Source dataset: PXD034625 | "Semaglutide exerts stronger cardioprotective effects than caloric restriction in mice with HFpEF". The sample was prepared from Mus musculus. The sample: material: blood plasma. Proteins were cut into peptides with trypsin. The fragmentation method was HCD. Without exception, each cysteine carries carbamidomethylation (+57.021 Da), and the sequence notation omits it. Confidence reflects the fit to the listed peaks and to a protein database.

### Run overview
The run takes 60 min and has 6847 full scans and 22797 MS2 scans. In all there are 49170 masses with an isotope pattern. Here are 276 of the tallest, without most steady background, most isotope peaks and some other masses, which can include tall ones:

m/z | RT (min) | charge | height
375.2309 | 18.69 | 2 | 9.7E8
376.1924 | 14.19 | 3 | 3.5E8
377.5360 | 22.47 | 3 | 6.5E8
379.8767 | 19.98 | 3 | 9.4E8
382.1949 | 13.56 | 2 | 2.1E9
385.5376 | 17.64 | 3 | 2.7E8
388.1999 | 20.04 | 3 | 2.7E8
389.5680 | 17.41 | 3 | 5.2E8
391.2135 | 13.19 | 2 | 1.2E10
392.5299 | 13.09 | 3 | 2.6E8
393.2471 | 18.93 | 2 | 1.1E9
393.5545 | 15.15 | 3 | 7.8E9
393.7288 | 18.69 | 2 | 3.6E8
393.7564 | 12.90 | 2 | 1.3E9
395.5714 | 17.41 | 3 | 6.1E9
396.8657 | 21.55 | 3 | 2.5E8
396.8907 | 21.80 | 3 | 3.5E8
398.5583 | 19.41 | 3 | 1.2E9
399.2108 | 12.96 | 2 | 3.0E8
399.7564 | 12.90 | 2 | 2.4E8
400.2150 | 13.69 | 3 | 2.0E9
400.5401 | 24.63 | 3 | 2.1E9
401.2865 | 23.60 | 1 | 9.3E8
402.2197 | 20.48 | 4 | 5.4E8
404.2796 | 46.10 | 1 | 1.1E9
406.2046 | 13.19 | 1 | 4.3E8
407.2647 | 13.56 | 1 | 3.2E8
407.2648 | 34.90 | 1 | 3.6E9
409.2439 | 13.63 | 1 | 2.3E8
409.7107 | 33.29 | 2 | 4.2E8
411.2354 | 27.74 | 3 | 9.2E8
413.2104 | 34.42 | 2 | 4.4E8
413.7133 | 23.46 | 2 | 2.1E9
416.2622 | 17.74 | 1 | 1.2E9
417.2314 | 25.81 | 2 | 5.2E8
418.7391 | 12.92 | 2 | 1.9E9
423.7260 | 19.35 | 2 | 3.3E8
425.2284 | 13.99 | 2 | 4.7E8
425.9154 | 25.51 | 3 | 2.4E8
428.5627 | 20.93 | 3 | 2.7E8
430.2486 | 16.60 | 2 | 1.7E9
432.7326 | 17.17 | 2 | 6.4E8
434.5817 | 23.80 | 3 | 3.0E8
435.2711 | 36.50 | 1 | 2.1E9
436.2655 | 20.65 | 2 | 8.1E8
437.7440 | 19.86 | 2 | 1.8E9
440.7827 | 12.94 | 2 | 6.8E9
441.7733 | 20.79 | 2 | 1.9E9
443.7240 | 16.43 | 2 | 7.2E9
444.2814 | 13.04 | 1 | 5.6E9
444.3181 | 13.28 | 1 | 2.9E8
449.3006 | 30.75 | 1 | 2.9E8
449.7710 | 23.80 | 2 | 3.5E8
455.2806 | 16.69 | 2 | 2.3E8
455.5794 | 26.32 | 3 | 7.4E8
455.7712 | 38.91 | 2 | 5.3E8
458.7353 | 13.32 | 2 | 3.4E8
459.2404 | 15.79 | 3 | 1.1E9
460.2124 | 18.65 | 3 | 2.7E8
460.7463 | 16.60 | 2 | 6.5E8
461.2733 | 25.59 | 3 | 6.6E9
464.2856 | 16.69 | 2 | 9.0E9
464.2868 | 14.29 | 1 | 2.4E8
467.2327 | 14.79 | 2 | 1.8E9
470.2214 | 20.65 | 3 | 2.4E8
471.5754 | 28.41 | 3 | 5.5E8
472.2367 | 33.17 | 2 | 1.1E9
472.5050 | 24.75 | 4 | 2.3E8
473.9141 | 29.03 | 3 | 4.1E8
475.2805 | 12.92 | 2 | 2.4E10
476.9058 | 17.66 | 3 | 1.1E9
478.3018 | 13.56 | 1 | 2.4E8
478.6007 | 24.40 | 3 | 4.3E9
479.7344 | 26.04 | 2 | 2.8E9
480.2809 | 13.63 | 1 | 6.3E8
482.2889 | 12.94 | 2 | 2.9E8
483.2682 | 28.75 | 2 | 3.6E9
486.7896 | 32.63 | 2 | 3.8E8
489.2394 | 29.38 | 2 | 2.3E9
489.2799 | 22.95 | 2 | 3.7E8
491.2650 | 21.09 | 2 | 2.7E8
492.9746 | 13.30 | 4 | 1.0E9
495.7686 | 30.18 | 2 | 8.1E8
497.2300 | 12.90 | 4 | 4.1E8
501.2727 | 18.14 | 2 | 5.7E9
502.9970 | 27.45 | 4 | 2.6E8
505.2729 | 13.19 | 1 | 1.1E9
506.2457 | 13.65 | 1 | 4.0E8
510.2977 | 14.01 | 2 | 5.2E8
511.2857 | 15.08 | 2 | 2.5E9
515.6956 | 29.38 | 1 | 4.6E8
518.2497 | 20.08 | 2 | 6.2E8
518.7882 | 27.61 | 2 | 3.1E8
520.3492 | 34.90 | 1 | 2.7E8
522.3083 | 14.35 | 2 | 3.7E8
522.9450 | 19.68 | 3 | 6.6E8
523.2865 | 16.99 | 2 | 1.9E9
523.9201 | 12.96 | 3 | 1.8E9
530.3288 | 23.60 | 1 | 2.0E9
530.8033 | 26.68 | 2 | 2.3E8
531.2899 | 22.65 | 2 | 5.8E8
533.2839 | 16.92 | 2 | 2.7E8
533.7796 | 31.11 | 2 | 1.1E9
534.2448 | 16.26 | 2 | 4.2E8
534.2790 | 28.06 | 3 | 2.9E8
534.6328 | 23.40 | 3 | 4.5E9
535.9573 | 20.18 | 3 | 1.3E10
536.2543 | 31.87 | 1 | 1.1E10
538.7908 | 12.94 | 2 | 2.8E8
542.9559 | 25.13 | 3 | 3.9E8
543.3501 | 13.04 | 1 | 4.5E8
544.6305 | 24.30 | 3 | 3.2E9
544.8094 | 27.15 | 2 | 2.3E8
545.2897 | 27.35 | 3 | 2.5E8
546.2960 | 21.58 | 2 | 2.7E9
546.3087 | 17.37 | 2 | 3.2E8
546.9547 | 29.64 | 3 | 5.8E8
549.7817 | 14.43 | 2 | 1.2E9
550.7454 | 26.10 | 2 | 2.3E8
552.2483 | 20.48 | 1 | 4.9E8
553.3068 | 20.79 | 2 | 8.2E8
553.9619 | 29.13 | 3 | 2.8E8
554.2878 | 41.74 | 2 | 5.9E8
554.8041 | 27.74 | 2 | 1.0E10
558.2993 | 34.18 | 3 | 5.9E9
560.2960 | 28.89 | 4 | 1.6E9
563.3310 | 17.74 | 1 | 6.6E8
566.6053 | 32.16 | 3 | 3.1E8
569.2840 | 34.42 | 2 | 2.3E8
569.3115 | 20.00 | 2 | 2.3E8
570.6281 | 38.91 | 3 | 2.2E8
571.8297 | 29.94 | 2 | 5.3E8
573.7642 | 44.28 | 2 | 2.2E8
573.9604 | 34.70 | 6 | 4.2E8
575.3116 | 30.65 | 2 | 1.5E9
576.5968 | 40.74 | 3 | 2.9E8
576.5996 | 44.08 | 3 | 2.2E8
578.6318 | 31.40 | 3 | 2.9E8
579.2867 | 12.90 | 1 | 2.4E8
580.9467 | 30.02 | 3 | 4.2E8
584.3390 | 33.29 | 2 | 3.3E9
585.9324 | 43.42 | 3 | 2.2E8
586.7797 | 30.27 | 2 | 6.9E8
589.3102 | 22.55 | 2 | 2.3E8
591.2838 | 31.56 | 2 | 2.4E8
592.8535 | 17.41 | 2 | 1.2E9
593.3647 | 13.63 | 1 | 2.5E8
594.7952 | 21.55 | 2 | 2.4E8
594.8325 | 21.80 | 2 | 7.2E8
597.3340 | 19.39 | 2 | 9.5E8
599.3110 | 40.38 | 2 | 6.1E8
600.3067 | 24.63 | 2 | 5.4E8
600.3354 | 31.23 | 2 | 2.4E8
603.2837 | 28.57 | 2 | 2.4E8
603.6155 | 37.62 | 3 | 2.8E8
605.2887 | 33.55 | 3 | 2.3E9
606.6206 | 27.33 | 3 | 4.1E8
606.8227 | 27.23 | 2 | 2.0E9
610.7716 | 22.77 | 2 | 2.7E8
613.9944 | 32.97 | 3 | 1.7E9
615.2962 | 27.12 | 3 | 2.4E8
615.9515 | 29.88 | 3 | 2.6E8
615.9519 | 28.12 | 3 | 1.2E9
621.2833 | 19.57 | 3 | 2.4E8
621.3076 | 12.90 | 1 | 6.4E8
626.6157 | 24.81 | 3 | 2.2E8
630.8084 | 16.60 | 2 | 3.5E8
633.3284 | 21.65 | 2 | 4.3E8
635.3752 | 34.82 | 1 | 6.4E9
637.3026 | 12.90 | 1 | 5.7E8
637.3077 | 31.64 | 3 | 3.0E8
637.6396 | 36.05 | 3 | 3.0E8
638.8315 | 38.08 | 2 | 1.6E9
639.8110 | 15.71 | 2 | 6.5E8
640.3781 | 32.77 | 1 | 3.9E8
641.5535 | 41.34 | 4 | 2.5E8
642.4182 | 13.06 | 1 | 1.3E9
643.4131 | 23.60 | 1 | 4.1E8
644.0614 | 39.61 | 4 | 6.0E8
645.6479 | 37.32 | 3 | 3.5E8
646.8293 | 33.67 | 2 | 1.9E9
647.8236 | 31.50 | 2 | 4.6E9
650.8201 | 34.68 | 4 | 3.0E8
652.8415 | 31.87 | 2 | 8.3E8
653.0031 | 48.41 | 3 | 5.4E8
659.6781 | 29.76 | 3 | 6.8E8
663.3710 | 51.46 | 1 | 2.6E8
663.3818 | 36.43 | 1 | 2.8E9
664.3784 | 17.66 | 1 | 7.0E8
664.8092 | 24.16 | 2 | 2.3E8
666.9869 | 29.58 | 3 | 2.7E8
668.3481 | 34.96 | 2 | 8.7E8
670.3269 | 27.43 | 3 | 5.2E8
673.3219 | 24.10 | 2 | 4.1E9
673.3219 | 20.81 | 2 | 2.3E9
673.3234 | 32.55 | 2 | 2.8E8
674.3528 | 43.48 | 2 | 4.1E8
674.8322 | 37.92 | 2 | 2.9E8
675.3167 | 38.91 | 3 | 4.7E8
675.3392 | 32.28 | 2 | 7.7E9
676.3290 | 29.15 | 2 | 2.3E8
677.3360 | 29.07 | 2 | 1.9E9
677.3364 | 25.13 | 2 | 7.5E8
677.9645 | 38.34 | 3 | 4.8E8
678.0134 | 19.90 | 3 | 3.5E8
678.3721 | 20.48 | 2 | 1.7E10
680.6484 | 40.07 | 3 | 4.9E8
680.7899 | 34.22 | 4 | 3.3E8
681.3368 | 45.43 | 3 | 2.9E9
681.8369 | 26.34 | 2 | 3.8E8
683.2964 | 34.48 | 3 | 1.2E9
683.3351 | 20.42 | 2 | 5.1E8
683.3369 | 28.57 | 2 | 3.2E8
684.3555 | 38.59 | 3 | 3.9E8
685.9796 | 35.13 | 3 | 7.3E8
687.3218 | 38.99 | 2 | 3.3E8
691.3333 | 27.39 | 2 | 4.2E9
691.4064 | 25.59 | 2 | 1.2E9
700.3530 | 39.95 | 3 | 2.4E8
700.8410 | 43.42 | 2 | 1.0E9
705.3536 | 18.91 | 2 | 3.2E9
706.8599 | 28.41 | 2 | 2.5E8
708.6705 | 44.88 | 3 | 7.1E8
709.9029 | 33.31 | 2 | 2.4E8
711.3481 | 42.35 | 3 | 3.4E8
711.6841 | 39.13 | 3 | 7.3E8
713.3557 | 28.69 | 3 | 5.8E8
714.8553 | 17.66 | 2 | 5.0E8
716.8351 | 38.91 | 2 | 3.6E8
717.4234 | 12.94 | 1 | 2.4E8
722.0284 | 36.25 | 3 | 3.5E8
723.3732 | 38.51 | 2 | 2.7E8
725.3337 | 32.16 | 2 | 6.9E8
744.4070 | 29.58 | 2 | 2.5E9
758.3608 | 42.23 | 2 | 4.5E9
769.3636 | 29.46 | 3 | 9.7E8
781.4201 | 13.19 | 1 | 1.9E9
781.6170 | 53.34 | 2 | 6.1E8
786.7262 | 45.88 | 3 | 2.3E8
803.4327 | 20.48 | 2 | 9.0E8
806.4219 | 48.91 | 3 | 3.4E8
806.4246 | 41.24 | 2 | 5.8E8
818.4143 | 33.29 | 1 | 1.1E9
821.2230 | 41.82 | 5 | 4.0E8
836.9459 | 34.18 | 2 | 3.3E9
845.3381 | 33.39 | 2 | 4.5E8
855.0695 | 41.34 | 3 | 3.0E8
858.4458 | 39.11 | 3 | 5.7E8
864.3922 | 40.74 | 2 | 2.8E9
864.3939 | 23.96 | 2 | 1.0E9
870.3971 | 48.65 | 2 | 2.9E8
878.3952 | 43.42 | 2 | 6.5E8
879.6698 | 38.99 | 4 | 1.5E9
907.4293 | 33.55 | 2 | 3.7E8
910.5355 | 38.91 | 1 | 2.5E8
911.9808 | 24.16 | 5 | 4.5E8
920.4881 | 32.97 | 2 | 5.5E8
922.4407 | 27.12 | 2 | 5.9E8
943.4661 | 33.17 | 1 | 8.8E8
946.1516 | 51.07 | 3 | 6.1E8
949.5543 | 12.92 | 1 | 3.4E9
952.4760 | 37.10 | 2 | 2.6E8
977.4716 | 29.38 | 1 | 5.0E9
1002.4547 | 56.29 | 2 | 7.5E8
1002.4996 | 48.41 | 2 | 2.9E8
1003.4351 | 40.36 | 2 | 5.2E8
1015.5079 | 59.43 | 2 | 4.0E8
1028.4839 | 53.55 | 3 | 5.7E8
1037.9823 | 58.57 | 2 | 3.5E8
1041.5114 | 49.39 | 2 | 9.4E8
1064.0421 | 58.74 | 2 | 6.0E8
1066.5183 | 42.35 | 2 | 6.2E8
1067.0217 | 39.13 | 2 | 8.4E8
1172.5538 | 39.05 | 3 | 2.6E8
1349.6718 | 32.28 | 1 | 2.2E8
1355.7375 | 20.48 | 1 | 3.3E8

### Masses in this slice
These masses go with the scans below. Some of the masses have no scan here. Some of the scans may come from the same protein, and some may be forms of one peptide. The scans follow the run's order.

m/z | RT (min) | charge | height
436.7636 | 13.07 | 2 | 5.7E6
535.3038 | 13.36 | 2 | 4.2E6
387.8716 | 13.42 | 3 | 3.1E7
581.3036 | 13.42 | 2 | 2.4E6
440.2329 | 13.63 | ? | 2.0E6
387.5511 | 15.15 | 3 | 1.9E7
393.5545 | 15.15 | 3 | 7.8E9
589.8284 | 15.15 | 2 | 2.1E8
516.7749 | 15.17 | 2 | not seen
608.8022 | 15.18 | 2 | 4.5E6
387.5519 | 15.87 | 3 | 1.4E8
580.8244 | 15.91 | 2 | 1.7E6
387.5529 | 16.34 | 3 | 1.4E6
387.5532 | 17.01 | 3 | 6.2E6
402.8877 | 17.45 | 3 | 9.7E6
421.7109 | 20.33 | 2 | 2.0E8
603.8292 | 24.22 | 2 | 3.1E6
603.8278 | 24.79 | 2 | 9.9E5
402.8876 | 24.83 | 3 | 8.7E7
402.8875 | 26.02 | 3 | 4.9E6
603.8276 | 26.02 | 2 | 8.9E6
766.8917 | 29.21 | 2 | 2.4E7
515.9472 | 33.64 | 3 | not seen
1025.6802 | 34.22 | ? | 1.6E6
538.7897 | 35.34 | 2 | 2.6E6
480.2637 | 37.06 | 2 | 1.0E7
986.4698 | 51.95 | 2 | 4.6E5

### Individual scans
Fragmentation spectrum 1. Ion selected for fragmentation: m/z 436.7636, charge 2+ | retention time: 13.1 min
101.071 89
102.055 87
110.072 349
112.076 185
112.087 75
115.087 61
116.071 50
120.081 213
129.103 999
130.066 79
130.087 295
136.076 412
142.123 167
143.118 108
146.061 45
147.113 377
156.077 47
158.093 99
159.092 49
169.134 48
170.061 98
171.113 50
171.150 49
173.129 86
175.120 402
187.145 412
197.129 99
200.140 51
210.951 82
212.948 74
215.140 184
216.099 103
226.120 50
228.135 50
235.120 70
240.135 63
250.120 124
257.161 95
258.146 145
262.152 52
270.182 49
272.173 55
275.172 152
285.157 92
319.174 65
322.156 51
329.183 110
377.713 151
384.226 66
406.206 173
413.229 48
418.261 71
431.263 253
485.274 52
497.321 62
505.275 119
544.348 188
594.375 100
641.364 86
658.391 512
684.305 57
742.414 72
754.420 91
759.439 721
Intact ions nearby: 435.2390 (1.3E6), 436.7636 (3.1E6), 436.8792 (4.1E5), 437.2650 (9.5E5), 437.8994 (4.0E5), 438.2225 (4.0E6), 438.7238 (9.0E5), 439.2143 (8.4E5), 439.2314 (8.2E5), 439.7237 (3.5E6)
What it could be:
- ITNLK[+27.9949]QK - 90%
From: Fibrinogen gamma chain (Fgg, Q8VCM7)
Annotated peaks: {"immonium Q": 101.071, "y1-H2O": 129.103, "y1-NH3": 130.087, "y1": 147.113, "a2": 187.145, "b2-H2O": 197.129, "b2": 215.140, "y2-H2O": 257.161, "y2-NH3": 258.146, "y2": 275.172, "b3": 329.183, "int NLK[+27.9949]": 384.226, "y3": 431.263, "int TNLK[+27.9949]": 485.274, "y4": 544.348, "y5-NH3": 641.364, "y5": 658.391, "y6-NH3": 742.414, "y6": 759.439}

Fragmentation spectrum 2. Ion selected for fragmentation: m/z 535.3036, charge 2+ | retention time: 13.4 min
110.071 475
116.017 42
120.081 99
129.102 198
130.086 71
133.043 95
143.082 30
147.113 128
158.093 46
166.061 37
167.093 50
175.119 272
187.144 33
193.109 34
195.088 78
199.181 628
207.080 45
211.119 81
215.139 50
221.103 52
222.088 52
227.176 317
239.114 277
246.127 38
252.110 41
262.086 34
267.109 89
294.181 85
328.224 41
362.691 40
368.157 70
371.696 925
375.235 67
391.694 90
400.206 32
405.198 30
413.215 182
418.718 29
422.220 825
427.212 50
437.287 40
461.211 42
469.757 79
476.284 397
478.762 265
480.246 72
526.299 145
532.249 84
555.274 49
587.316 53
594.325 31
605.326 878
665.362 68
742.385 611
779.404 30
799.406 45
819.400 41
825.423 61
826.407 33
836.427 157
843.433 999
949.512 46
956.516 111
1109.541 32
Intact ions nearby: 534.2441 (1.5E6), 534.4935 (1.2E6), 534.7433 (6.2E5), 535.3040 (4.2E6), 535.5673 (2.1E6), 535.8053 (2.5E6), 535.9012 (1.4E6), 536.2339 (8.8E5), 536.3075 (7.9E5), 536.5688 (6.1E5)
What it could be:
- LLTHETSIR - 99%
From: Fibrinogen gamma chain (Fgg, Q8VCM7)
Annotated peaks: {"immonium H": 110.071, "y1-NH3": 158.093, "y1": 175.119, "int LT-CO": 187.144, "a2": 199.181, "int TH-CO": 211.119, "int LT": 215.139, "int TH-H2O": 221.103, "b2": 227.176, "int TH": 239.114, "int HE": 267.109, "b3": 328.224, "y6-H2O++": 362.691, "int THE": 368.157, "y6++": 371.696, "y3": 375.235, "y7-H2O++": 413.215, "y7++": 422.220, "y8-H2O++": 469.757, "y4": 476.284, "y8++": 478.762, "p-H2O++": 526.299, "y5-H2O": 587.316, "b5": 594.325, "y5": 605.326, "y6": 742.385, "y7-H2O": 825.423, "y7-NH3": 826.407, "y7": 843.433, "y8": 956.516}

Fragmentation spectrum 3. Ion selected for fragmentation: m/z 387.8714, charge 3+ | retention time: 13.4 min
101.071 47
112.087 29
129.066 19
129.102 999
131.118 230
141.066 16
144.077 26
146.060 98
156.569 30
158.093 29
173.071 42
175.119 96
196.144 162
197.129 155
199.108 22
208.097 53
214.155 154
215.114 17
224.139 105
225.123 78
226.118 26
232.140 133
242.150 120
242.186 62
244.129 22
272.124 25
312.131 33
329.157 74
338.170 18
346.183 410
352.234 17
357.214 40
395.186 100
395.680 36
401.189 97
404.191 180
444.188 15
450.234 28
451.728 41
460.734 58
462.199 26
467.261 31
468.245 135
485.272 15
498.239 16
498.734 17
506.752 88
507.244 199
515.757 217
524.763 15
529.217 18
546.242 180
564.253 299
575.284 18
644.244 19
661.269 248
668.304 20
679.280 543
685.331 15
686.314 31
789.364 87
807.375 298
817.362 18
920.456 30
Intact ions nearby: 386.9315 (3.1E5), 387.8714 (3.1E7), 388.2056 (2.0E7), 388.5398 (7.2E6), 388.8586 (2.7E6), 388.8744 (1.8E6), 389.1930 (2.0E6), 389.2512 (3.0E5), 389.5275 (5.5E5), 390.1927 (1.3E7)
What it could be:
- IQLKDW[+31.9898]NGR - 90%
From: Fibrinogen gamma chain (Fgg, Q8VCM7)
Annotated peaks: {"immonium Q": 101.071, "immonium R-NH3": 112.087, "y1-NH3": 158.093, "y1": 175.119, "a2": 214.155, "y2-NH3": 215.114, "b2-H2O": 224.139, "b2-NH3": 225.123, "y2": 232.140, "b2": 242.150, "int LK": 242.186, "int KD": 244.129, "y3-NH3": 329.157, "y3": 346.183, "int LKD": 357.214, "y6-H2O++": 395.186, "y6-NH3++": 395.680, "y6++": 404.191, "y7-H2O++": 451.728, "y7++": 460.734, "int KDW[+31.9898]": 462.199, "int QLKD": 485.272, "y8-H2O++": 515.757, "y8++": 524.763, "y4-H2O": 546.242, "y4": 564.253, "int LKDW[+31.9898]": 575.284, "y5-H2O": 661.269, "y5": 679.280, "y6-H2O": 789.364, "y6": 807.375, "y7": 920.456}

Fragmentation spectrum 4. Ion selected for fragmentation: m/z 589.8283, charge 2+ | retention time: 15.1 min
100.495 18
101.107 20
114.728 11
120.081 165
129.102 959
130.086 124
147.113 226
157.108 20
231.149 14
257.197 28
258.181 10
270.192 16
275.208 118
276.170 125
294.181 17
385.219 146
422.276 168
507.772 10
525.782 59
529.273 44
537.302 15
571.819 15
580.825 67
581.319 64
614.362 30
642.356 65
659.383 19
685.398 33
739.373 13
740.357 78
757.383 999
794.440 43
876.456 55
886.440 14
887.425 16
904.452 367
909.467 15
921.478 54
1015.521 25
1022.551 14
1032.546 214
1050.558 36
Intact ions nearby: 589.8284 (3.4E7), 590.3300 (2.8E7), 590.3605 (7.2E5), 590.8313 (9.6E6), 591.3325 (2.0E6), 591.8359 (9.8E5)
What it could be:
- RIDGSLDFKK - 99%
From: Fibrinogen gamma chain (Fgg, Q8VCM7)
Annotated peaks: {"immonium K": 101.107, "immonium F": 120.081, "y1-H2O": 129.102, "y1-NH3": 130.086, "y1": 147.113, "y2-H2O": 257.197, "y2-NH3": 258.181, "b2": 270.192, "y2": 275.208, "int FK": 276.170, "b3": 385.219, "y3": 422.276, "b9-H2O++": 507.772, "b5": 529.273, "y4": 537.302, "p-H2O++": 580.825, "p-NH3++": 581.319, "a6": 614.362, "b6": 642.356, "b7-H2O": 739.373, "b7-NH3": 740.357, "b7": 757.383, "y7": 794.440, "a8": 876.456, "b8-H2O": 886.440, "b8-NH3": 887.425, "b8": 904.452, "y8": 909.467, "b9-NH3": 1015.521, "y9": 1022.551, "b9": 1032.546}

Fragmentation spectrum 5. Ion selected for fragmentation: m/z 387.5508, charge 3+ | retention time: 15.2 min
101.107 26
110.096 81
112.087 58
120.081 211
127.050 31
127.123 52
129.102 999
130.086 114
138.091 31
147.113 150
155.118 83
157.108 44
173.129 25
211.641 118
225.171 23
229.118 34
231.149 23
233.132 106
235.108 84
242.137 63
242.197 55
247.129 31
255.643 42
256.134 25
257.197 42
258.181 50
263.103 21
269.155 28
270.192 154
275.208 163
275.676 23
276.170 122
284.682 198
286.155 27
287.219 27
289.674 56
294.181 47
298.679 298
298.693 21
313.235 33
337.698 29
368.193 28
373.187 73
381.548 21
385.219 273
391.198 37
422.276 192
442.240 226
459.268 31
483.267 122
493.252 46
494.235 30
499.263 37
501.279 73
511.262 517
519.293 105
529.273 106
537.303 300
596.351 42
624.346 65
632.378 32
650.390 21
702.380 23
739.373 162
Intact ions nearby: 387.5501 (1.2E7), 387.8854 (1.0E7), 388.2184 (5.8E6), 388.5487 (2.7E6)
Compared with scan 4, the neutral mass is about 18.01 Da lighter. The peaks in common include that scan's b2, b3, y1, y2, y3 and y4. Shifted by that mass: scan 4's b5 to 511.262, b6 to 624.346, b7 to 739.373.
What it could be:
- RIDGS[-18.0106]LDFKK - 90%
From: Fibrinogen gamma chain (Fgg, Q8VCM7)
Annotated peaks: {"immonium K": 101.107, "immonium R-NH3": 112.087, "immonium F": 120.081, "int GS[-18.0106]": 127.050, "y1-H2O": 129.102, "y1-NH3": 130.086, "y1": 147.113, "y3++": 211.641, "int ID": 229.118, "int DF-CO": 235.108, "a2": 242.197, "b5-H2O++": 247.129, "b5++": 256.134, "y2-H2O": 257.197, "y2-NH3": 258.181, "int DF": 263.103, "y4++": 269.155, "b2": 270.192, "y2": 275.208, "int FK": 276.170, "b3-NH3": 368.193, "p-H2O+++": 381.548, "b3": 385.219, "int DFK": 391.198, "y3": 422.276, "b4": 442.240, "a5": 483.267, "b5-H2O": 493.252, "b5-NH3": 494.235, "b9-NH3++": 499.263, "b5": 511.262, "y4-H2O": 519.293, "y4": 537.303, "a6": 596.351, "b6": 624.346, "y5-H2O": 632.378, "y5": 650.390, "y6-NH3": 702.380, "b7": 739.373}

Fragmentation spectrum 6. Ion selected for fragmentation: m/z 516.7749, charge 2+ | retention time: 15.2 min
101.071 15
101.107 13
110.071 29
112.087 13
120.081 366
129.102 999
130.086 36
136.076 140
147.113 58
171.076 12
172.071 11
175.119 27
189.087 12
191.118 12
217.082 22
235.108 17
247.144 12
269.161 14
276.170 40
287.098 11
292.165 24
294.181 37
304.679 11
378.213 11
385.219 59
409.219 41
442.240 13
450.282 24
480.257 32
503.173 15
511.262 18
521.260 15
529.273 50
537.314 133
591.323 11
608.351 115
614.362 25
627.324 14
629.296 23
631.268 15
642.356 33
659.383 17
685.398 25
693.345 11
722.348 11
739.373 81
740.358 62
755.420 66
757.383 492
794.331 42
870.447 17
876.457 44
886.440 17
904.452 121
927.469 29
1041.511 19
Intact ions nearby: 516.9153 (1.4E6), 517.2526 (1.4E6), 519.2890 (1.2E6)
What it could be: unassigned

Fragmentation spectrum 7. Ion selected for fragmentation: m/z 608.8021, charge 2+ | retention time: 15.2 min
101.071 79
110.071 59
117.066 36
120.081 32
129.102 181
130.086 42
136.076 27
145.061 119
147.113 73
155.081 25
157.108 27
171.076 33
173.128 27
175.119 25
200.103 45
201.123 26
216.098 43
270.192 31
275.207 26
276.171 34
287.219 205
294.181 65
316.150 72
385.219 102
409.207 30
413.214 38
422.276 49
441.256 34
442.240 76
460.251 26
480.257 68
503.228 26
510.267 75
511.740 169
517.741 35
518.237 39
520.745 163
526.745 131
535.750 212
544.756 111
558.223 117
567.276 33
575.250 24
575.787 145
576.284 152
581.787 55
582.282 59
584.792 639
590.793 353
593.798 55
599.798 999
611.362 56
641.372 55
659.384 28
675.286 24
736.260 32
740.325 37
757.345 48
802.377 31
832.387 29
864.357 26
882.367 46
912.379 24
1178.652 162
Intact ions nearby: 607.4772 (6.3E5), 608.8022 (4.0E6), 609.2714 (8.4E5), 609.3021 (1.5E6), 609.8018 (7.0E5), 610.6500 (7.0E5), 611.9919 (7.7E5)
Relative to scan 4, the neutral mass is about 37.95 Da heavier. Shared peaks include scan 4's b2, b3, y1, y2 and y3. Shifted by that mass: that scan's y4 to 575.250, y7 to 832.387.
What it could be:
- RIDGSLDFKK plus a calcium ion in place of two protons (+37.947 Da), site not determined - 90%
From: Fibrinogen gamma chain (Fgg, Q8VCM7)
Annotated peaks: {"immonium F": 120.081, "y1-H2O": 129.102, "y1-NH3": 130.086, "y1": 147.113, "b2": 270.192, "y2": 275.207, "b3": 385.219, "y3": 422.276, "b4": 442.240, "b9-H2O++": 526.745, "b9++": 535.750, "y4-NH3": 558.223, "y4": 575.250, "p-H2O++": 599.798, "y7": 832.387}

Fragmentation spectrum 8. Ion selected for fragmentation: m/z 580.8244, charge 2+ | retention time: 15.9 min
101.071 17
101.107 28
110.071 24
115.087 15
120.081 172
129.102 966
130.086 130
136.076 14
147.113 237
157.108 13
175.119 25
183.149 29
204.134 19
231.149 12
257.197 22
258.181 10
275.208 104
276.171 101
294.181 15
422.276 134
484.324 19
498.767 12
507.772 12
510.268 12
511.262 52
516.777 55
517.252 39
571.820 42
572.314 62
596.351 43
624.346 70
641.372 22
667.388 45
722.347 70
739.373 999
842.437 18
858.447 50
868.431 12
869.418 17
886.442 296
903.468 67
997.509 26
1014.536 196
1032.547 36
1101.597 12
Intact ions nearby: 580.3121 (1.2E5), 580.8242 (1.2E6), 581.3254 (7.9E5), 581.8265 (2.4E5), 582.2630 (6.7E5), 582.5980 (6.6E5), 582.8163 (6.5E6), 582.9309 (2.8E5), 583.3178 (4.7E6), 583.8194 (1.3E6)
The same neutral mass as scan 5, in a different charge state. A modification may sit on another residue here, which would move the fragments between the two sites. Recurring here: that scan's b5, b6, b7, y1, y2 and y3.
What it could be:
- RID[-18.0106]GSLDFKK - 55%
- RIDGS[-18.0106]LDFKK - 30%
Same sequence; the site is what is uncertain.
From: Fibrinogen gamma chain (Fgg, Q8VCM7)
Annotated peaks for the leading candidate: {"immonium K": 101.107, "immonium F": 120.081, "y1-H2O": 129.102, "y1-NH3": 130.086, "y1": 147.113, "y2-H2O": 257.197, "y2-NH3": 258.181, "y2": 275.208, "int FK": 276.171, "y3": 422.276, "b9-H2O++": 498.767, "b9++": 507.772, "b5": 511.262, "p-H2O++": 571.820, "p-NH3++": 572.314, "a6": 596.351, "b6": 624.346, "b7-NH3": 722.347, "b7": 739.373, "a8": 858.447, "b8-H2O": 868.431, "b8-NH3": 869.418, "b8": 886.442, "b9-NH3": 997.509, "b9": 1014.536}

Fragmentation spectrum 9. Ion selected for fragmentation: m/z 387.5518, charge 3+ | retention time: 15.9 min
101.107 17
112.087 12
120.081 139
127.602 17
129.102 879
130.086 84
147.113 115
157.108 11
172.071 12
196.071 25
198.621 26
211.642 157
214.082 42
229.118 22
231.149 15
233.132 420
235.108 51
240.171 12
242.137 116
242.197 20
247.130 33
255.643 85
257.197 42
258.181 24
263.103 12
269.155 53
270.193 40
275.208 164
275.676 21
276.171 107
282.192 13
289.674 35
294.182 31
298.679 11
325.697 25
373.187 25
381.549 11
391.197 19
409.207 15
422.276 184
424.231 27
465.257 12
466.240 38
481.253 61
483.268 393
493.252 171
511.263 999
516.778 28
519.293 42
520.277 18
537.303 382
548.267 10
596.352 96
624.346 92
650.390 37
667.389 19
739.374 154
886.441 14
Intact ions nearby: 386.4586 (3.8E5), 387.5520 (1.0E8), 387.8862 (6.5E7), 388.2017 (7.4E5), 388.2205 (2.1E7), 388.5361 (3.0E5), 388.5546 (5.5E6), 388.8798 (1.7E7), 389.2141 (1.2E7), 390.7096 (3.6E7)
Same precursor as scan 5. A modification may sit on another residue here, which would move the fragments between the two sites. The peaks in common include that scan's b7, y1, y2, y3, y3++, y4, y4++ and y5.
What it could be:
- RID[-18.0106]GSLDFKK - 80%
- RIDGS[-18.0106]LDFKK - 10%
Same sequence; the site is what is uncertain.
From: Fibrinogen gamma chain (Fgg, Q8VCM7)
Annotated peaks for the leading candidate: {"immonium K": 101.107, "immonium R-NH3": 112.087, "immonium F": 120.081, "y1-H2O": 129.102, "y1-NH3": 130.086, "y1": 147.113, "y3++": 211.642, "int LD": 229.118, "int DF-CO": 235.108, "a2": 242.197, "b5-H2O++": 247.130, "y2-H2O": 257.197, "y2-NH3": 258.181, "int DF": 263.103, "y4++": 269.155, "b2": 270.193, "y2": 275.208, "int FK": 276.171, "y5++": 325.697, "p-H2O+++": 381.549, "int DFK": 391.197, "y3": 422.276, "b4": 424.231, "a5": 483.268, "b5-H2O": 493.252, "b5": 511.263, "y4-H2O": 519.293, "y4-NH3": 520.277, "y4": 537.303, "a6": 596.352, "b6": 624.346, "y5": 650.390, "b7": 739.374, "b8": 886.441}

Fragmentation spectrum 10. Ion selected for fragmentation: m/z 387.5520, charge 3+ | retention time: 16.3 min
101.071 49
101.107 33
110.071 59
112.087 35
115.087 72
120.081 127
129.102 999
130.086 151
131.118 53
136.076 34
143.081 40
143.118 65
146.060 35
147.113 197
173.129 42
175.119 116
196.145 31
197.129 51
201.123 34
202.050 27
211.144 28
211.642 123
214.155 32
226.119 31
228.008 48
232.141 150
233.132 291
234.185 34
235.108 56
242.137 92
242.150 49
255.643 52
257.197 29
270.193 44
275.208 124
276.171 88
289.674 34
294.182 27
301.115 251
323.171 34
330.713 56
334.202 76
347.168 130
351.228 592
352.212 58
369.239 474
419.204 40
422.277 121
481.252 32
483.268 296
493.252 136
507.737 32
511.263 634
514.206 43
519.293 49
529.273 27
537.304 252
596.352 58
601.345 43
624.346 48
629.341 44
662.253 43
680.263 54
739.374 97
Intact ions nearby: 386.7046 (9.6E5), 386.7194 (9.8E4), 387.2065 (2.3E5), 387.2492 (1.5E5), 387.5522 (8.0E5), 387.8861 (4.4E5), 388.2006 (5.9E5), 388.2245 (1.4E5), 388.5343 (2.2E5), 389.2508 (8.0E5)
Same precursor as scan 5. A modification may sit on another residue here, which would move the fragments between the two sites. Recurring here: scan 5's b5, b6, b7, y1, y2, y3, y3++ and y4.
What it could be:
- RID[-18.0106]GSLDFKK - 60%
- RIDGS[-18.0106]LDFKK - 30%
Same sequence; the site is what is uncertain.
From: Fibrinogen gamma chain (Fgg, Q8VCM7)
Annotated peaks for the leading candidate: {"immonium K": 101.107, "immonium R-NH3": 112.087, "immonium F": 120.081, "y1-H2O": 129.102, "y1-NH3": 130.086, "y1": 147.113, "y3++": 211.642, "y2-H2O": 257.197, "b2": 270.193, "y2": 275.208, "y3": 422.277, "a5": 483.268, "b5-H2O": 493.252, "b5": 511.263, "y4-H2O": 519.293, "y4": 537.304, "a6": 596.352, "b6": 624.346, "b7": 739.374}

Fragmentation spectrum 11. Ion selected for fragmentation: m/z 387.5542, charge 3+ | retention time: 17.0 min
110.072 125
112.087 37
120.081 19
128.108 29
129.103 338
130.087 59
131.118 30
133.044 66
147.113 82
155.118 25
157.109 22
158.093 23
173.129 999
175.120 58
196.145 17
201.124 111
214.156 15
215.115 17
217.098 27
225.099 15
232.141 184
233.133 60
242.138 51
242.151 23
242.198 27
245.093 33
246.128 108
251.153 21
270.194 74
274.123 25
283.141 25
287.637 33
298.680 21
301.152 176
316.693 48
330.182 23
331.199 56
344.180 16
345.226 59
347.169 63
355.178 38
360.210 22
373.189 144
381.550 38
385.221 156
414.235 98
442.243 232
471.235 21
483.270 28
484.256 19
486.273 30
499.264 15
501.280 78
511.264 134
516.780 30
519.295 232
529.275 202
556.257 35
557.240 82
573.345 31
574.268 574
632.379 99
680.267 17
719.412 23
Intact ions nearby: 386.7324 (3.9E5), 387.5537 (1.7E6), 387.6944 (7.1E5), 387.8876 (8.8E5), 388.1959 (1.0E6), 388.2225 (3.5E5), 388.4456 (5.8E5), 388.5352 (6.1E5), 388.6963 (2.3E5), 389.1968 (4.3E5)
The same precursor as scan 5, but 2 min later. A modification may sit on another residue here, which would move the fragments between the two sites. Recurring here: scan 5's b2, b3, b4 and y1.
What it could be:
- RIDGSLD[-18.0106]FKK - 85%
From: Fibrinogen gamma chain (Fgg, Q8VCM7)
Annotated peaks: {"immonium R-NH3": 112.087, "immonium F": 120.081, "y1-H2O": 129.103, "y1-NH3": 130.087, "y1": 147.113, "a2": 242.198, "b2": 270.194, "y5++": 316.693, "y6++": 360.210, "int D[-18.0106]FK": 373.189, "p-H2O+++": 381.550, "b3": 385.221, "b4": 442.243, "int LD[-18.0106]FK": 486.273, "b9-NH3++": 499.264, "y4-H2O": 501.280, "b5-H2O": 511.264, "y4": 519.295, "b5": 529.275, "y5": 632.379, "y6": 719.412}

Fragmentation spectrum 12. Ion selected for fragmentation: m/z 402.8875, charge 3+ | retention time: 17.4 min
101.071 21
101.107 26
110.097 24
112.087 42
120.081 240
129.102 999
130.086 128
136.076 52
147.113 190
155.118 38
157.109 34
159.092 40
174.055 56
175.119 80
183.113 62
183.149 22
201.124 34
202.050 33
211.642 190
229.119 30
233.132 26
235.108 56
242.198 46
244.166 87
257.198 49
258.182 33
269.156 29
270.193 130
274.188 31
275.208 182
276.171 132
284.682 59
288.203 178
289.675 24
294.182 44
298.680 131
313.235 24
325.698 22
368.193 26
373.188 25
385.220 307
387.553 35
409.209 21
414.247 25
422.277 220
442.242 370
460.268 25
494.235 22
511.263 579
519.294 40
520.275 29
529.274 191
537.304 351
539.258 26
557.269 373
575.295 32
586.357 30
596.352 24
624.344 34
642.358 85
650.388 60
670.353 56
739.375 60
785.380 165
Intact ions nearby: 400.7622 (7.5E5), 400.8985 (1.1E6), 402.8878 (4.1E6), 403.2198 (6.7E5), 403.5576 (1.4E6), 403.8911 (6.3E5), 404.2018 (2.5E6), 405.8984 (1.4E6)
Relative to scan 4, this peptide measures about 28.00 Da heavier. Recurring here: that scan's b2, b3, y1, y2, y3 and y4. Shifted by that mass: scan 4's b5 to 557.269, b6 to 670.353, b7 to 785.380.
What it could be:
- RIDGS[+27.9949]LDFKK - 90%
From: Fibrinogen gamma chain (Fgg, Q8VCM7)
Annotated peaks: {"immonium K": 101.107, "immonium R-NH3": 112.087, "immonium F": 120.081, "y1-H2O": 129.102, "y1-NH3": 130.086, "y1": 147.113, "int ID-CO": 201.124, "y3++": 211.642, "int ID": 229.119, "a2": 242.198, "y2-H2O": 257.198, "y2-NH3": 258.182, "y4++": 269.156, "b2": 270.193, "y2": 275.208, "int FK": 276.171, "y5++": 325.698, "b3-NH3": 368.193, "b3": 385.220, "a4": 414.247, "y3": 422.277, "b4": 442.242, "y4-H2O": 519.294, "y4-NH3": 520.275, "a5": 529.274, "y4": 537.304, "b5-H2O": 539.258, "b5": 557.269, "a6": 642.358, "y5": 650.388, "b6": 670.353, "b7": 785.380}

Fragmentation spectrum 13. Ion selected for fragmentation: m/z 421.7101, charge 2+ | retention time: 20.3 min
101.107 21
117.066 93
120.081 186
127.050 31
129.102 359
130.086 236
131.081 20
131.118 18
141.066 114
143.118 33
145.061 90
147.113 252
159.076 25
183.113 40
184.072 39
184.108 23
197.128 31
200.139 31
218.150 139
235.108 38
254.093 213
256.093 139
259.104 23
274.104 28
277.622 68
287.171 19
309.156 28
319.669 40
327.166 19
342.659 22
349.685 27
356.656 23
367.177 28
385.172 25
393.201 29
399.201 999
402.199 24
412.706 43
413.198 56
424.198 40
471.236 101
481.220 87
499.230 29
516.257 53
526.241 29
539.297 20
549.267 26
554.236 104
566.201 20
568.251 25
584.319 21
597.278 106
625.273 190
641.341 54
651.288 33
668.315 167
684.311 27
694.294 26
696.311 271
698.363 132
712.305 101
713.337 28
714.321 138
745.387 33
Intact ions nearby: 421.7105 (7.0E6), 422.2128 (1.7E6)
What it could be: no reliable match

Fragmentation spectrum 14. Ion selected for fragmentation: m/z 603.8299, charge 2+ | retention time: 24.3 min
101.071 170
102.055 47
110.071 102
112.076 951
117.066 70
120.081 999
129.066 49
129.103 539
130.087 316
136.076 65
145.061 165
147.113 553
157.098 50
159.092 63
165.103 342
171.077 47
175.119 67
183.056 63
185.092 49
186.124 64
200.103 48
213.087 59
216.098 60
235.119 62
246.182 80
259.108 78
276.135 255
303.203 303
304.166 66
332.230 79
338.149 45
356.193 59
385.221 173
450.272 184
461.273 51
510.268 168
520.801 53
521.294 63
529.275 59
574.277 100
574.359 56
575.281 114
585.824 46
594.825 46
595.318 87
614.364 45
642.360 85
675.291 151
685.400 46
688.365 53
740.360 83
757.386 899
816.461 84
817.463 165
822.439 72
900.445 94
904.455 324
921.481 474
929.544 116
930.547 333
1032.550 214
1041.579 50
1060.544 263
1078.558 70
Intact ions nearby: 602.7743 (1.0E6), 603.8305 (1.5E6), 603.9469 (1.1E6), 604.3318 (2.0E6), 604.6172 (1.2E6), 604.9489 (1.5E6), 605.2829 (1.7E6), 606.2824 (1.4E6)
Relative to scan 4, the neutral mass is about 28.00 Da heavier. Shared peaks include scan 4's b3, b5, b6, b7, b8 and y1. Shifted by that mass: that scan's b9 to 1060.544, y2 to 303.203, y3 to 450.272, y7 to 822.439.
What it could be:
- RIDGSLDFK[+27.9949]K - 90%
From: Fibrinogen gamma chain (Fgg, Q8VCM7)
Annotated peaks: {"int GS-CO": 117.066, "immonium F": 120.081, "y1-H2O": 129.103, "y1-NH3": 130.087, "int GS": 145.061, "y1": 147.113, "y2": 303.203, "int FK[+27.9949]": 304.166, "b3": 385.221, "y3": 450.272, "b5": 529.275, "p-H2O++": 594.825, "p-NH3++": 595.318, "a6": 614.364, "b6": 642.360, "b7-NH3": 740.360, "b7": 757.386, "y7": 822.439, "b8": 904.455, "a9": 1032.550, "b9": 1060.544}

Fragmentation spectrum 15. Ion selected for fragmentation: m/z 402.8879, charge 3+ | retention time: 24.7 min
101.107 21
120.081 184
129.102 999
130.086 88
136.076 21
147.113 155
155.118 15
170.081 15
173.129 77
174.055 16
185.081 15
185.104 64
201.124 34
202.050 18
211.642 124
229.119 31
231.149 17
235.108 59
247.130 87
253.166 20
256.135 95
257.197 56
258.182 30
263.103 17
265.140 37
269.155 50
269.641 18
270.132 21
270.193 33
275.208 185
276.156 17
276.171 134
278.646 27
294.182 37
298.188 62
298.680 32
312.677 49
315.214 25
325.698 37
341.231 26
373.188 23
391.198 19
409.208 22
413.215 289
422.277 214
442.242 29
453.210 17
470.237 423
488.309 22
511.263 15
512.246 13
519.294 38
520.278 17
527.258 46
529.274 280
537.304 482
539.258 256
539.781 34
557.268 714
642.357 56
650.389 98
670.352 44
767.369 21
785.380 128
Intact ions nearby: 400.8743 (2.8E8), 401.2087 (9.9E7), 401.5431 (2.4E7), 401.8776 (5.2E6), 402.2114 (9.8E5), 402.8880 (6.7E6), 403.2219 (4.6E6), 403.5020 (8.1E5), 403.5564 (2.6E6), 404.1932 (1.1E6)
The same precursor as scan 12, but 7 min later. A modification may sit on another residue here, which would move the fragments between the two sites. Recurring here: scan 12's y1, y2, y3, y3++, y4, y4++, y5 and y5++.
What it could be:
- [+27.9949]-RIDGSLDFKK - 90%
From: Fibrinogen gamma chain (Fgg, Q8VCM7)
Annotated peaks: {"immonium K": 101.107, "immonium F": 120.081, "y1-H2O": 129.102, "y1-NH3": 130.086, "y1": 147.113, "int SL-CO": 173.129, "b1": 185.104, "int SL": 201.124, "y3++": 211.642, "int ID": 229.119, "int DF-CO": 235.108, "y2-H2O": 257.197, "y2-NH3": 258.182, "int DF": 263.103, "y4++": 269.155, "b5-H2O++": 270.132, "a2": 270.193, "y2": 275.208, "int FK": 276.171, "b2": 298.188, "y5++": 325.698, "int DFK": 391.198, "b3": 413.215, "y3": 422.277, "a4": 442.242, "b4-NH3": 453.210, "b4": 470.237, "y4-H2O": 519.294, "y4-NH3": 520.278, "a5": 529.274, "y4": 537.304, "b5-H2O": 539.258, "b5": 557.268, "a6": 642.357, "y5": 650.389, "b6": 670.352, "b7-H2O": 767.369, "b7": 785.380}

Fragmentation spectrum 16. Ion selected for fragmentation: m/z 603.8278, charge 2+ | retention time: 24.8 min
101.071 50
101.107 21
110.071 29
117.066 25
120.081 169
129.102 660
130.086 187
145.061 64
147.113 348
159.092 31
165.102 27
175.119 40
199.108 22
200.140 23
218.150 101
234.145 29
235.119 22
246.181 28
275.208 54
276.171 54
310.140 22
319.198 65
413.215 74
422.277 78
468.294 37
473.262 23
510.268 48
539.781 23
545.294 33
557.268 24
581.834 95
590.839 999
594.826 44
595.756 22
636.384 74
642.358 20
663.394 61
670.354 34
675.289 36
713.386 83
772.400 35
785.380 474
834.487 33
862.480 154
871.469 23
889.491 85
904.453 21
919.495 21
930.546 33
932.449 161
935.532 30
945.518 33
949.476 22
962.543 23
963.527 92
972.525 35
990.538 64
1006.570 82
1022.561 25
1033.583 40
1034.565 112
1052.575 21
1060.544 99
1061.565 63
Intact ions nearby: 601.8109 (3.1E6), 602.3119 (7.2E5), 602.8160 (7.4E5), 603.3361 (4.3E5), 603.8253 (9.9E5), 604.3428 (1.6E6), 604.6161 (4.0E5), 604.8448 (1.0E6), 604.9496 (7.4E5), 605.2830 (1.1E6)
The same neutral mass as scan 12, at another charge, but 7 min later. A modification may sit on another residue here, which would move the fragments between the two sites. Recurring here: scan 12's b5, b6, b7, y1, y2 and y3.
What it could be:
- [+27.9949]-RIDGSLDFKK - 80%
From: Fibrinogen gamma chain (Fgg, Q8VCM7), if the peptide is right
Annotated peaks: {"immonium K": 101.107, "immonium F": 120.081, "y1-H2O": 129.102, "y1-NH3": 130.086, "y1": 147.113, "y2": 275.208, "b3": 413.215, "y3": 422.277, "b5": 557.268, "p-H2O++": 594.826, "a6": 642.358, "b6": 670.354, "b7": 785.380, "a8": 904.453, "b8": 932.449, "y9": 1022.561, "b9": 1060.544}

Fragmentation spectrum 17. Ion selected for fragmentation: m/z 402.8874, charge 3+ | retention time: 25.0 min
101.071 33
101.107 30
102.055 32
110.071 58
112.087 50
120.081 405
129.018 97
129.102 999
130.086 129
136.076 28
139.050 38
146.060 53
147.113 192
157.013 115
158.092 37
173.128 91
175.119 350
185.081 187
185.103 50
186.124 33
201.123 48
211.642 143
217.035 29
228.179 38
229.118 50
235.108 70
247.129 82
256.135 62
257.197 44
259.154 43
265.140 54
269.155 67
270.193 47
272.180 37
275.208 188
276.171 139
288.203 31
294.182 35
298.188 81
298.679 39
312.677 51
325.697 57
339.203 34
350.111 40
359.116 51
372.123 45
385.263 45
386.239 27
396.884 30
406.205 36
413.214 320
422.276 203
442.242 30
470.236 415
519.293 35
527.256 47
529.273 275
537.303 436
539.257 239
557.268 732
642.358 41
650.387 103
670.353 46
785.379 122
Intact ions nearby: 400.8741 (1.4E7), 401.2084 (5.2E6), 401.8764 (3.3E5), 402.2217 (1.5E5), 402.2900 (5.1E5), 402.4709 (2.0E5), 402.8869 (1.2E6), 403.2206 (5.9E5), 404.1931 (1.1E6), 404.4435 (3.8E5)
Same precursor as scan 12, but 8 min later. A modification may sit on another residue here, which would move the fragments between the two sites. Recurring here: scan 12's y1, y2, y3, y3++, y4, y4++, y5 and y5++.
What it could be:
- [+27.9949]-RIDGSLDFKK - 90%
From: Fibrinogen gamma chain (Fgg, Q8VCM7)
Annotated peaks: {"immonium K": 101.107, "immonium R-NH3": 112.087, "immonium F": 120.081, "y1-H2O": 129.102, "y1-NH3": 130.086, "y1": 147.113, "int SL-CO": 173.128, "b1": 185.103, "int SL": 201.123, "y3++": 211.642, "int ID": 229.118, "y2-H2O": 257.197, "y4++": 269.155, "a2": 270.193, "y2": 275.208, "int FK": 276.171, "b2": 298.188, "y5++": 325.697, "p-H2O+++": 396.884, "b3": 413.214, "y3": 422.276, "a4": 442.242, "b4": 470.236, "y4-H2O": 519.293, "a5": 529.273, "y4": 537.303, "b5-H2O": 539.257, "b5": 557.268, "a6": 642.358, "y5": 650.387, "b6": 670.353, "b7": 785.379}

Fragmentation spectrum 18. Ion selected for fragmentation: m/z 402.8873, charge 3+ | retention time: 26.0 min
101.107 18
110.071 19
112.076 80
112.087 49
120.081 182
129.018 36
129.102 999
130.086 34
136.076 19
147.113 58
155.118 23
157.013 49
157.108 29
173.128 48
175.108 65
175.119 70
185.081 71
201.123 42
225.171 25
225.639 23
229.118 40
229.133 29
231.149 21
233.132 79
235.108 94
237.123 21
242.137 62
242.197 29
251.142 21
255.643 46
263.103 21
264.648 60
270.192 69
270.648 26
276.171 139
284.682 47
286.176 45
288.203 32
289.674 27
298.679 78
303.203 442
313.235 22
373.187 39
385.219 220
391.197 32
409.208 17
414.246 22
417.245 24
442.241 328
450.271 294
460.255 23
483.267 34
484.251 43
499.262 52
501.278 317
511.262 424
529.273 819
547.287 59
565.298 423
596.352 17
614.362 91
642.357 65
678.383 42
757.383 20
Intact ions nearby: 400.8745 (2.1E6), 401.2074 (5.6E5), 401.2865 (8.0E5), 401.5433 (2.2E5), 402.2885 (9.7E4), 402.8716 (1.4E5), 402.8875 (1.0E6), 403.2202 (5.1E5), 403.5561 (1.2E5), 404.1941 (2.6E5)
Same precursor as scan 12, but 9 min later. A modification may sit on another residue here, which would move the fragments between the two sites. Recurring here: that scan's b2, b3, b4 and y1.
What it could be:
- RIDGSLDFK[+27.9949]K - 90%
From: Fibrinogen gamma chain (Fgg, Q8VCM7)
Annotated peaks: {"immonium K": 101.107, "immonium R-NH3": 112.087, "immonium F": 120.081, "y1-H2O": 129.102, "y1-NH3": 130.086, "y1": 147.113, "int SL-CO": 173.128, "int SL": 201.123, "y3++": 225.639, "int ID": 229.118, "int DF-CO": 235.108, "a2": 242.197, "int DF": 263.103, "b2": 270.192, "y2-NH3": 286.176, "y2": 303.203, "b3": 385.219, "a4": 414.246, "b4": 442.241, "y3": 450.271, "a5": 501.278, "b5-H2O": 511.262, "b5": 529.273, "y4-H2O": 547.287, "y4": 565.298, "a6": 614.362, "b6": 642.357, "y5": 678.383, "b7": 757.383}

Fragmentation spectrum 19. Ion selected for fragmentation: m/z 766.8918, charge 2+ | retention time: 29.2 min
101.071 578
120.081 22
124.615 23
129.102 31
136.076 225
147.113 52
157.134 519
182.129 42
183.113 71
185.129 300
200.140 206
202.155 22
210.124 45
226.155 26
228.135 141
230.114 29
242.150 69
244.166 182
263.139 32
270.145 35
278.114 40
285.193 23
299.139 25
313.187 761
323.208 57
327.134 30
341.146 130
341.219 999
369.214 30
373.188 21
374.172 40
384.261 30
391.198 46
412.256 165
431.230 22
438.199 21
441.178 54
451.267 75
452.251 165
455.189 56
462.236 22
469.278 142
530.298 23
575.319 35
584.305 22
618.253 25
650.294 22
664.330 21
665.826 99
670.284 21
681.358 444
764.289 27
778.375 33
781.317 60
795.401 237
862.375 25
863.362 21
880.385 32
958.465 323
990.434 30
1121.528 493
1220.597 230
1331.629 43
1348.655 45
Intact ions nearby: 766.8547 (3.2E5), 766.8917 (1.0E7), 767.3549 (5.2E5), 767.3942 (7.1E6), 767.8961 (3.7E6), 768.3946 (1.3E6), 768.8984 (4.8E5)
What it could be:
- AIQVYYNPDQPPK - 99%
From: Fibrinogen gamma chain (Fgg, Q8VCM7)
Annotated peaks: {"immonium Q": 101.071, "y1-H2O": 129.102, "immonium Y": 136.076, "y1": 147.113, "a2": 157.134, "b2": 185.129, "int QV-CO": 200.140, "y2-H2O": 226.155, "int QV": 228.135, "int IQ": 242.150, "y2": 244.166, "int VY": 263.139, "int YN": 278.114, "a3": 285.193, "int YY-CO": 299.139, "b3": 313.187, "y3-H2O": 323.208, "int YY": 327.134, "int PDQ": 341.146, "y3": 341.219, "a4": 384.261, "int QVY": 391.198, "b4": 412.256, "int PDQP": 438.199, "int YYN": 441.178, "y4-H2O": 451.267, "y4-NH3": 452.251, "int NPDQ": 455.189, "y4": 469.278, "b5": 575.319, "y5": 584.305, "y6-NH3": 664.330, "y11-H2O++": 665.826, "y6": 681.358, "y7-NH3": 778.375, "y7": 795.401, "y8": 958.465, "y9": 1121.528, "y10": 1220.597, "y11-NH3": 1331.629, "y11": 1348.655}

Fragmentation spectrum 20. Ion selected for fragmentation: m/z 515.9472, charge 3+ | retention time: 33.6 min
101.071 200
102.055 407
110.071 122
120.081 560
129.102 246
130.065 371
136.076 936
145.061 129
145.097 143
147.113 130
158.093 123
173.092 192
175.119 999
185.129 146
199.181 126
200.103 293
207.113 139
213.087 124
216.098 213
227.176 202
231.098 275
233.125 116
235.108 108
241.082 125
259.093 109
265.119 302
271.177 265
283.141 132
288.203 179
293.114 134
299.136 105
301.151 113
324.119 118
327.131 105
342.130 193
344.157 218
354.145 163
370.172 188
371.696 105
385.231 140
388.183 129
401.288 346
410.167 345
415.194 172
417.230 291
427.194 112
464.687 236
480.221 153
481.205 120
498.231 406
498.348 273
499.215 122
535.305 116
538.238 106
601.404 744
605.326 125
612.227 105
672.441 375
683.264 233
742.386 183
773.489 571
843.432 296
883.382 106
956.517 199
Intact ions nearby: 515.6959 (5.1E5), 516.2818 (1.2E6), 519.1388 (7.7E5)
Against scan 2, this peptide measures about 476.23 Da heavier. Shared peaks include scan 2's y1, y5, y6, y6++, y7 and y8.
What it could be:
- YEALLLTHETSIR - 99%
From: Fibrinogen gamma chain (Fgg, Q8VCM7)
Annotated peaks: {"immonium E": 102.055, "immonium H": 110.071, "immonium Y": 136.076, "y1-NH3": 158.093, "y1": 175.119, "a2": 265.119, "y2-NH3": 271.177, "y2": 288.203, "b2": 293.114, "y6++": 371.696, "y9++": 535.305, "y5": 605.326, "y6": 742.386, "y7": 843.432, "y8": 956.517}

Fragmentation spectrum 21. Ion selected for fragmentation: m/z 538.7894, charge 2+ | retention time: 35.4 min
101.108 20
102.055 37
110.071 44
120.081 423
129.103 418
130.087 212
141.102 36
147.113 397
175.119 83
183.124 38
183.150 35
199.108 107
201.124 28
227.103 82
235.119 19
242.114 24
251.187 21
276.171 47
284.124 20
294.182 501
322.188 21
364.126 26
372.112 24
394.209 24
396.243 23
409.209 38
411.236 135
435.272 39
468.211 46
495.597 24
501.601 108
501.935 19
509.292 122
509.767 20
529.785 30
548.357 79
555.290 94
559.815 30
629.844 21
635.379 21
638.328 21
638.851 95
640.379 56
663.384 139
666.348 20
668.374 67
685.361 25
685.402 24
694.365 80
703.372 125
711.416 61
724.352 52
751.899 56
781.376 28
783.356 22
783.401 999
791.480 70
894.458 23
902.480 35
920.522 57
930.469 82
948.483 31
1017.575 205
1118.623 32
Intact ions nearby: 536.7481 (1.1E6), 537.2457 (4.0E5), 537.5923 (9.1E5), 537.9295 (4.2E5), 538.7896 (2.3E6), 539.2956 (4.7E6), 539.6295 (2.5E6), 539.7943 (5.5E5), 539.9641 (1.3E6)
What it could be:
- [+26.0157]-RIDGSLDFK - 85%
From: Fibrinogen gamma chain (Fgg, Q8VCM7)
Annotated peaks: {"immonium K": 101.108, "immonium F": 120.081, "y1-H2O": 129.103, "y1-NH3": 130.087, "y1": 147.113, "b1": 183.124, "int SL": 201.124, "y2-H2O": 276.171, "y2": 294.182, "b3-NH3": 394.209, "y3": 409.209, "b3": 411.236, "p-H2O++": 529.785, "b5": 555.290, "a6": 640.379, "y6": 666.348, "b6": 668.374, "y7": 781.376, "b7": 783.401, "y8": 894.458, "a8": 902.480, "b8": 930.469}

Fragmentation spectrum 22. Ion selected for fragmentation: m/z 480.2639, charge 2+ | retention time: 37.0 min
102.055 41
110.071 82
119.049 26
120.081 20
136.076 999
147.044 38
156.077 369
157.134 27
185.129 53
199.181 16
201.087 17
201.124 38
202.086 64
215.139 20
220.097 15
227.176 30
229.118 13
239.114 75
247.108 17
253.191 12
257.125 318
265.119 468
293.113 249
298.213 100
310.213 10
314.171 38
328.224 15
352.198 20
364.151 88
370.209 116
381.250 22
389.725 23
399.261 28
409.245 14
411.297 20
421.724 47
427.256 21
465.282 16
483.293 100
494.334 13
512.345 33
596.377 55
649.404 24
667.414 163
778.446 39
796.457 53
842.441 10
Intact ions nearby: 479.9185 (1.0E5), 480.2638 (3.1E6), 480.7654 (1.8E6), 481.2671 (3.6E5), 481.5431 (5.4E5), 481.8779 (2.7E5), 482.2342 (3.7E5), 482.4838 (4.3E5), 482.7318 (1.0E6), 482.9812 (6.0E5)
Relative to scan 20, the neutral mass is about 586.31 Da lighter. The peaks in common include scan 20's b2. Shifted by that mass: that scan's y6 to 156.077 (y1 here), y7 to 257.125 (y2 here), y8 to 370.209 (y3 here).
What it could be:
- YEALLLTH - 99%
From: Fibrinogen gamma chain (Fgg, Q8VCM7)
Annotated peaks: {"immonium E": 102.055, "immonium H": 110.071, "immonium Y": 136.076, "y1": 156.077, "int AL-CO": 157.134, "int AL": 185.129, "int LL-CO": 199.181, "int EA": 201.087, "int LT": 215.139, "int LL": 227.176, "y2-H2O": 239.114, "y2": 257.125, "a2": 265.119, "b2": 293.113, "int ALL": 298.213, "int LLT-H2O": 310.213, "int EAL": 314.171, "int LLT": 328.224, "y3-H2O": 352.198, "b3": 364.151, "y3": 370.209, "y7-H2O++": 389.725, "int ALLL": 411.297, "int EALL": 427.256, "y4-H2O": 465.282, "y4": 483.293, "y5": 596.377, "y6-H2O": 649.404, "y6": 667.414, "y7-H2O": 778.446, "y7": 796.457}

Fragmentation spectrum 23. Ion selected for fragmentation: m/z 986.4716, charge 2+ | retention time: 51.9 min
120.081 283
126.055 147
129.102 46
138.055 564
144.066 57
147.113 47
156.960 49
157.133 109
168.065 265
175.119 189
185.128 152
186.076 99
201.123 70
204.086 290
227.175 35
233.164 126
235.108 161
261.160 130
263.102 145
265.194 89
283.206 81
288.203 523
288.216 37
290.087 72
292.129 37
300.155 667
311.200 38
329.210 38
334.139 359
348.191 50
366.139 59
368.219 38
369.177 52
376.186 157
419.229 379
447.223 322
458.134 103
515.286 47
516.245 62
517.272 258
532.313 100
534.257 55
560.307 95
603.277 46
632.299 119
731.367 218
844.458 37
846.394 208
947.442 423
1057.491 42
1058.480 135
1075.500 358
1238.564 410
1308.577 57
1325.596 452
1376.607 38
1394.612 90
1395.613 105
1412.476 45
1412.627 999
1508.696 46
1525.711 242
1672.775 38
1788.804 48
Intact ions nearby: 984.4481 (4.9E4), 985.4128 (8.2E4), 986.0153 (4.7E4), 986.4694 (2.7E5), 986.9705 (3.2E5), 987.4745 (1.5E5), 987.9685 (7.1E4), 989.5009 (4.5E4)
What it could be:
- IADFLSSYQTDVDNDLR - 99%
From: Fibrinogen gamma chain (Fgg, Q8VCM7)
Annotated peaks: {"immonium F": 120.081, "a2": 157.133, "y1": 175.119, "b2": 185.128, "int LS": 201.123, "int FL-CO": 233.164, "int DF-CO": 235.108, "int FL": 261.160, "int DF": 263.102, "y2": 288.203, "int YQ": 292.129, "b3": 300.155, "int ADF": 334.139, "int FLS": 348.191, "int DFL": 376.186, "a4": 419.229, "b4": 447.223, "y4": 517.272, "a5": 532.313, "b5": 560.307, "y5": 632.299, "y6": 731.367, "y7": 846.394, "y8": 947.442, "y9-H2O": 1057.491, "y9-NH3": 1058.480, "y9": 1075.500, "y10": 1238.564, "y11-NH3": 1308.577, "y11": 1325.596, "y12-H2O": 1394.612, "y12-H2O 13C": 1395.613, "y12": 1412.627, "y13-NH3": 1508.696, "y13": 1525.711, "y14": 1672.775}

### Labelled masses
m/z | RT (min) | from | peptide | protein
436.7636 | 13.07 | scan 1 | ITNLK[+27.9949]QK | Fgg
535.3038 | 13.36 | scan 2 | LLTHETSIR | Fgg
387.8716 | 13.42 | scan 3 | IQLKDW[+31.9898]NGR | Fgg
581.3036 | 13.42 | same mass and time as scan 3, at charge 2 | IQLKDW[+31.9898]NGR | Fgg
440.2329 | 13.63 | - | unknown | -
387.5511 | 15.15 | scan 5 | RIDGS[-18.0106]LDFKK | Fgg
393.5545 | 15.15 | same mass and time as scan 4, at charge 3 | RIDGSLDFKK | Fgg
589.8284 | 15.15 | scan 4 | RIDGSLDFKK | Fgg
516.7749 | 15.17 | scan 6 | unknown | -
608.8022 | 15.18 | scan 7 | RIDGSLDFKK and a calcium ion in place of two protons (+37.947 Da), position not fixed by the fragments | Fgg
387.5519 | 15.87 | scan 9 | RID[-18.0106]GSLDFKK (site uncertain) | Fgg
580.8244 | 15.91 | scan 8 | RID[-18.0106]GSLDFKK (site uncertain) | Fgg
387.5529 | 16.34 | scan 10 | RID[-18.0106]GSLDFKK (site uncertain) | Fgg
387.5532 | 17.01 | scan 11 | RIDGSLD[-18.0106]FKK | Fgg
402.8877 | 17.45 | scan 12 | RIDGS[+27.9949]LDFKK | Fgg
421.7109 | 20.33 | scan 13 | unknown | -
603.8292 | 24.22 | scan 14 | RIDGSLDFK[+27.9949]K | Fgg
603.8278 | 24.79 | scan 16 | [+27.9949]-RIDGSLDFKK (uncertain) | Fgg, if the peptide is right
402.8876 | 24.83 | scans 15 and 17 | [+27.9949]-RIDGSLDFKK | Fgg
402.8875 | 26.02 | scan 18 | RIDGSLDFK[+27.9949]K | Fgg
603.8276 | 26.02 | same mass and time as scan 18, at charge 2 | RIDGSLDFK[+27.9949]K | Fgg
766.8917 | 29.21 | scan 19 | AIQVYYNPDQPPK | Fgg
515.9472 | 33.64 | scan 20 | YEALLLTHETSIR | Fgg
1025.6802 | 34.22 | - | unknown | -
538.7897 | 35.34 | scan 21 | [+26.0157]-RIDGSLDFK | Fgg
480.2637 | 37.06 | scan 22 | YEALLLTH | Fgg
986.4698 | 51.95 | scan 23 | IADFLSSYQTDVDNDLR | Fgg

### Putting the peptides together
- Scans 1, 2, 3, 4, 5, 7, 8, 9, 10, 11, 12, 14, 15, 17, 18, 19, 20, 21, 22 and 23: 9 peptides of Fibrinogen gamma chain (Fgg, Q8VCM7). These scans cover residues 50-66, 88-100, 121-133, 146-152, 222-231 and 273-281 of its 436 residues. Scan 16 may belong here too.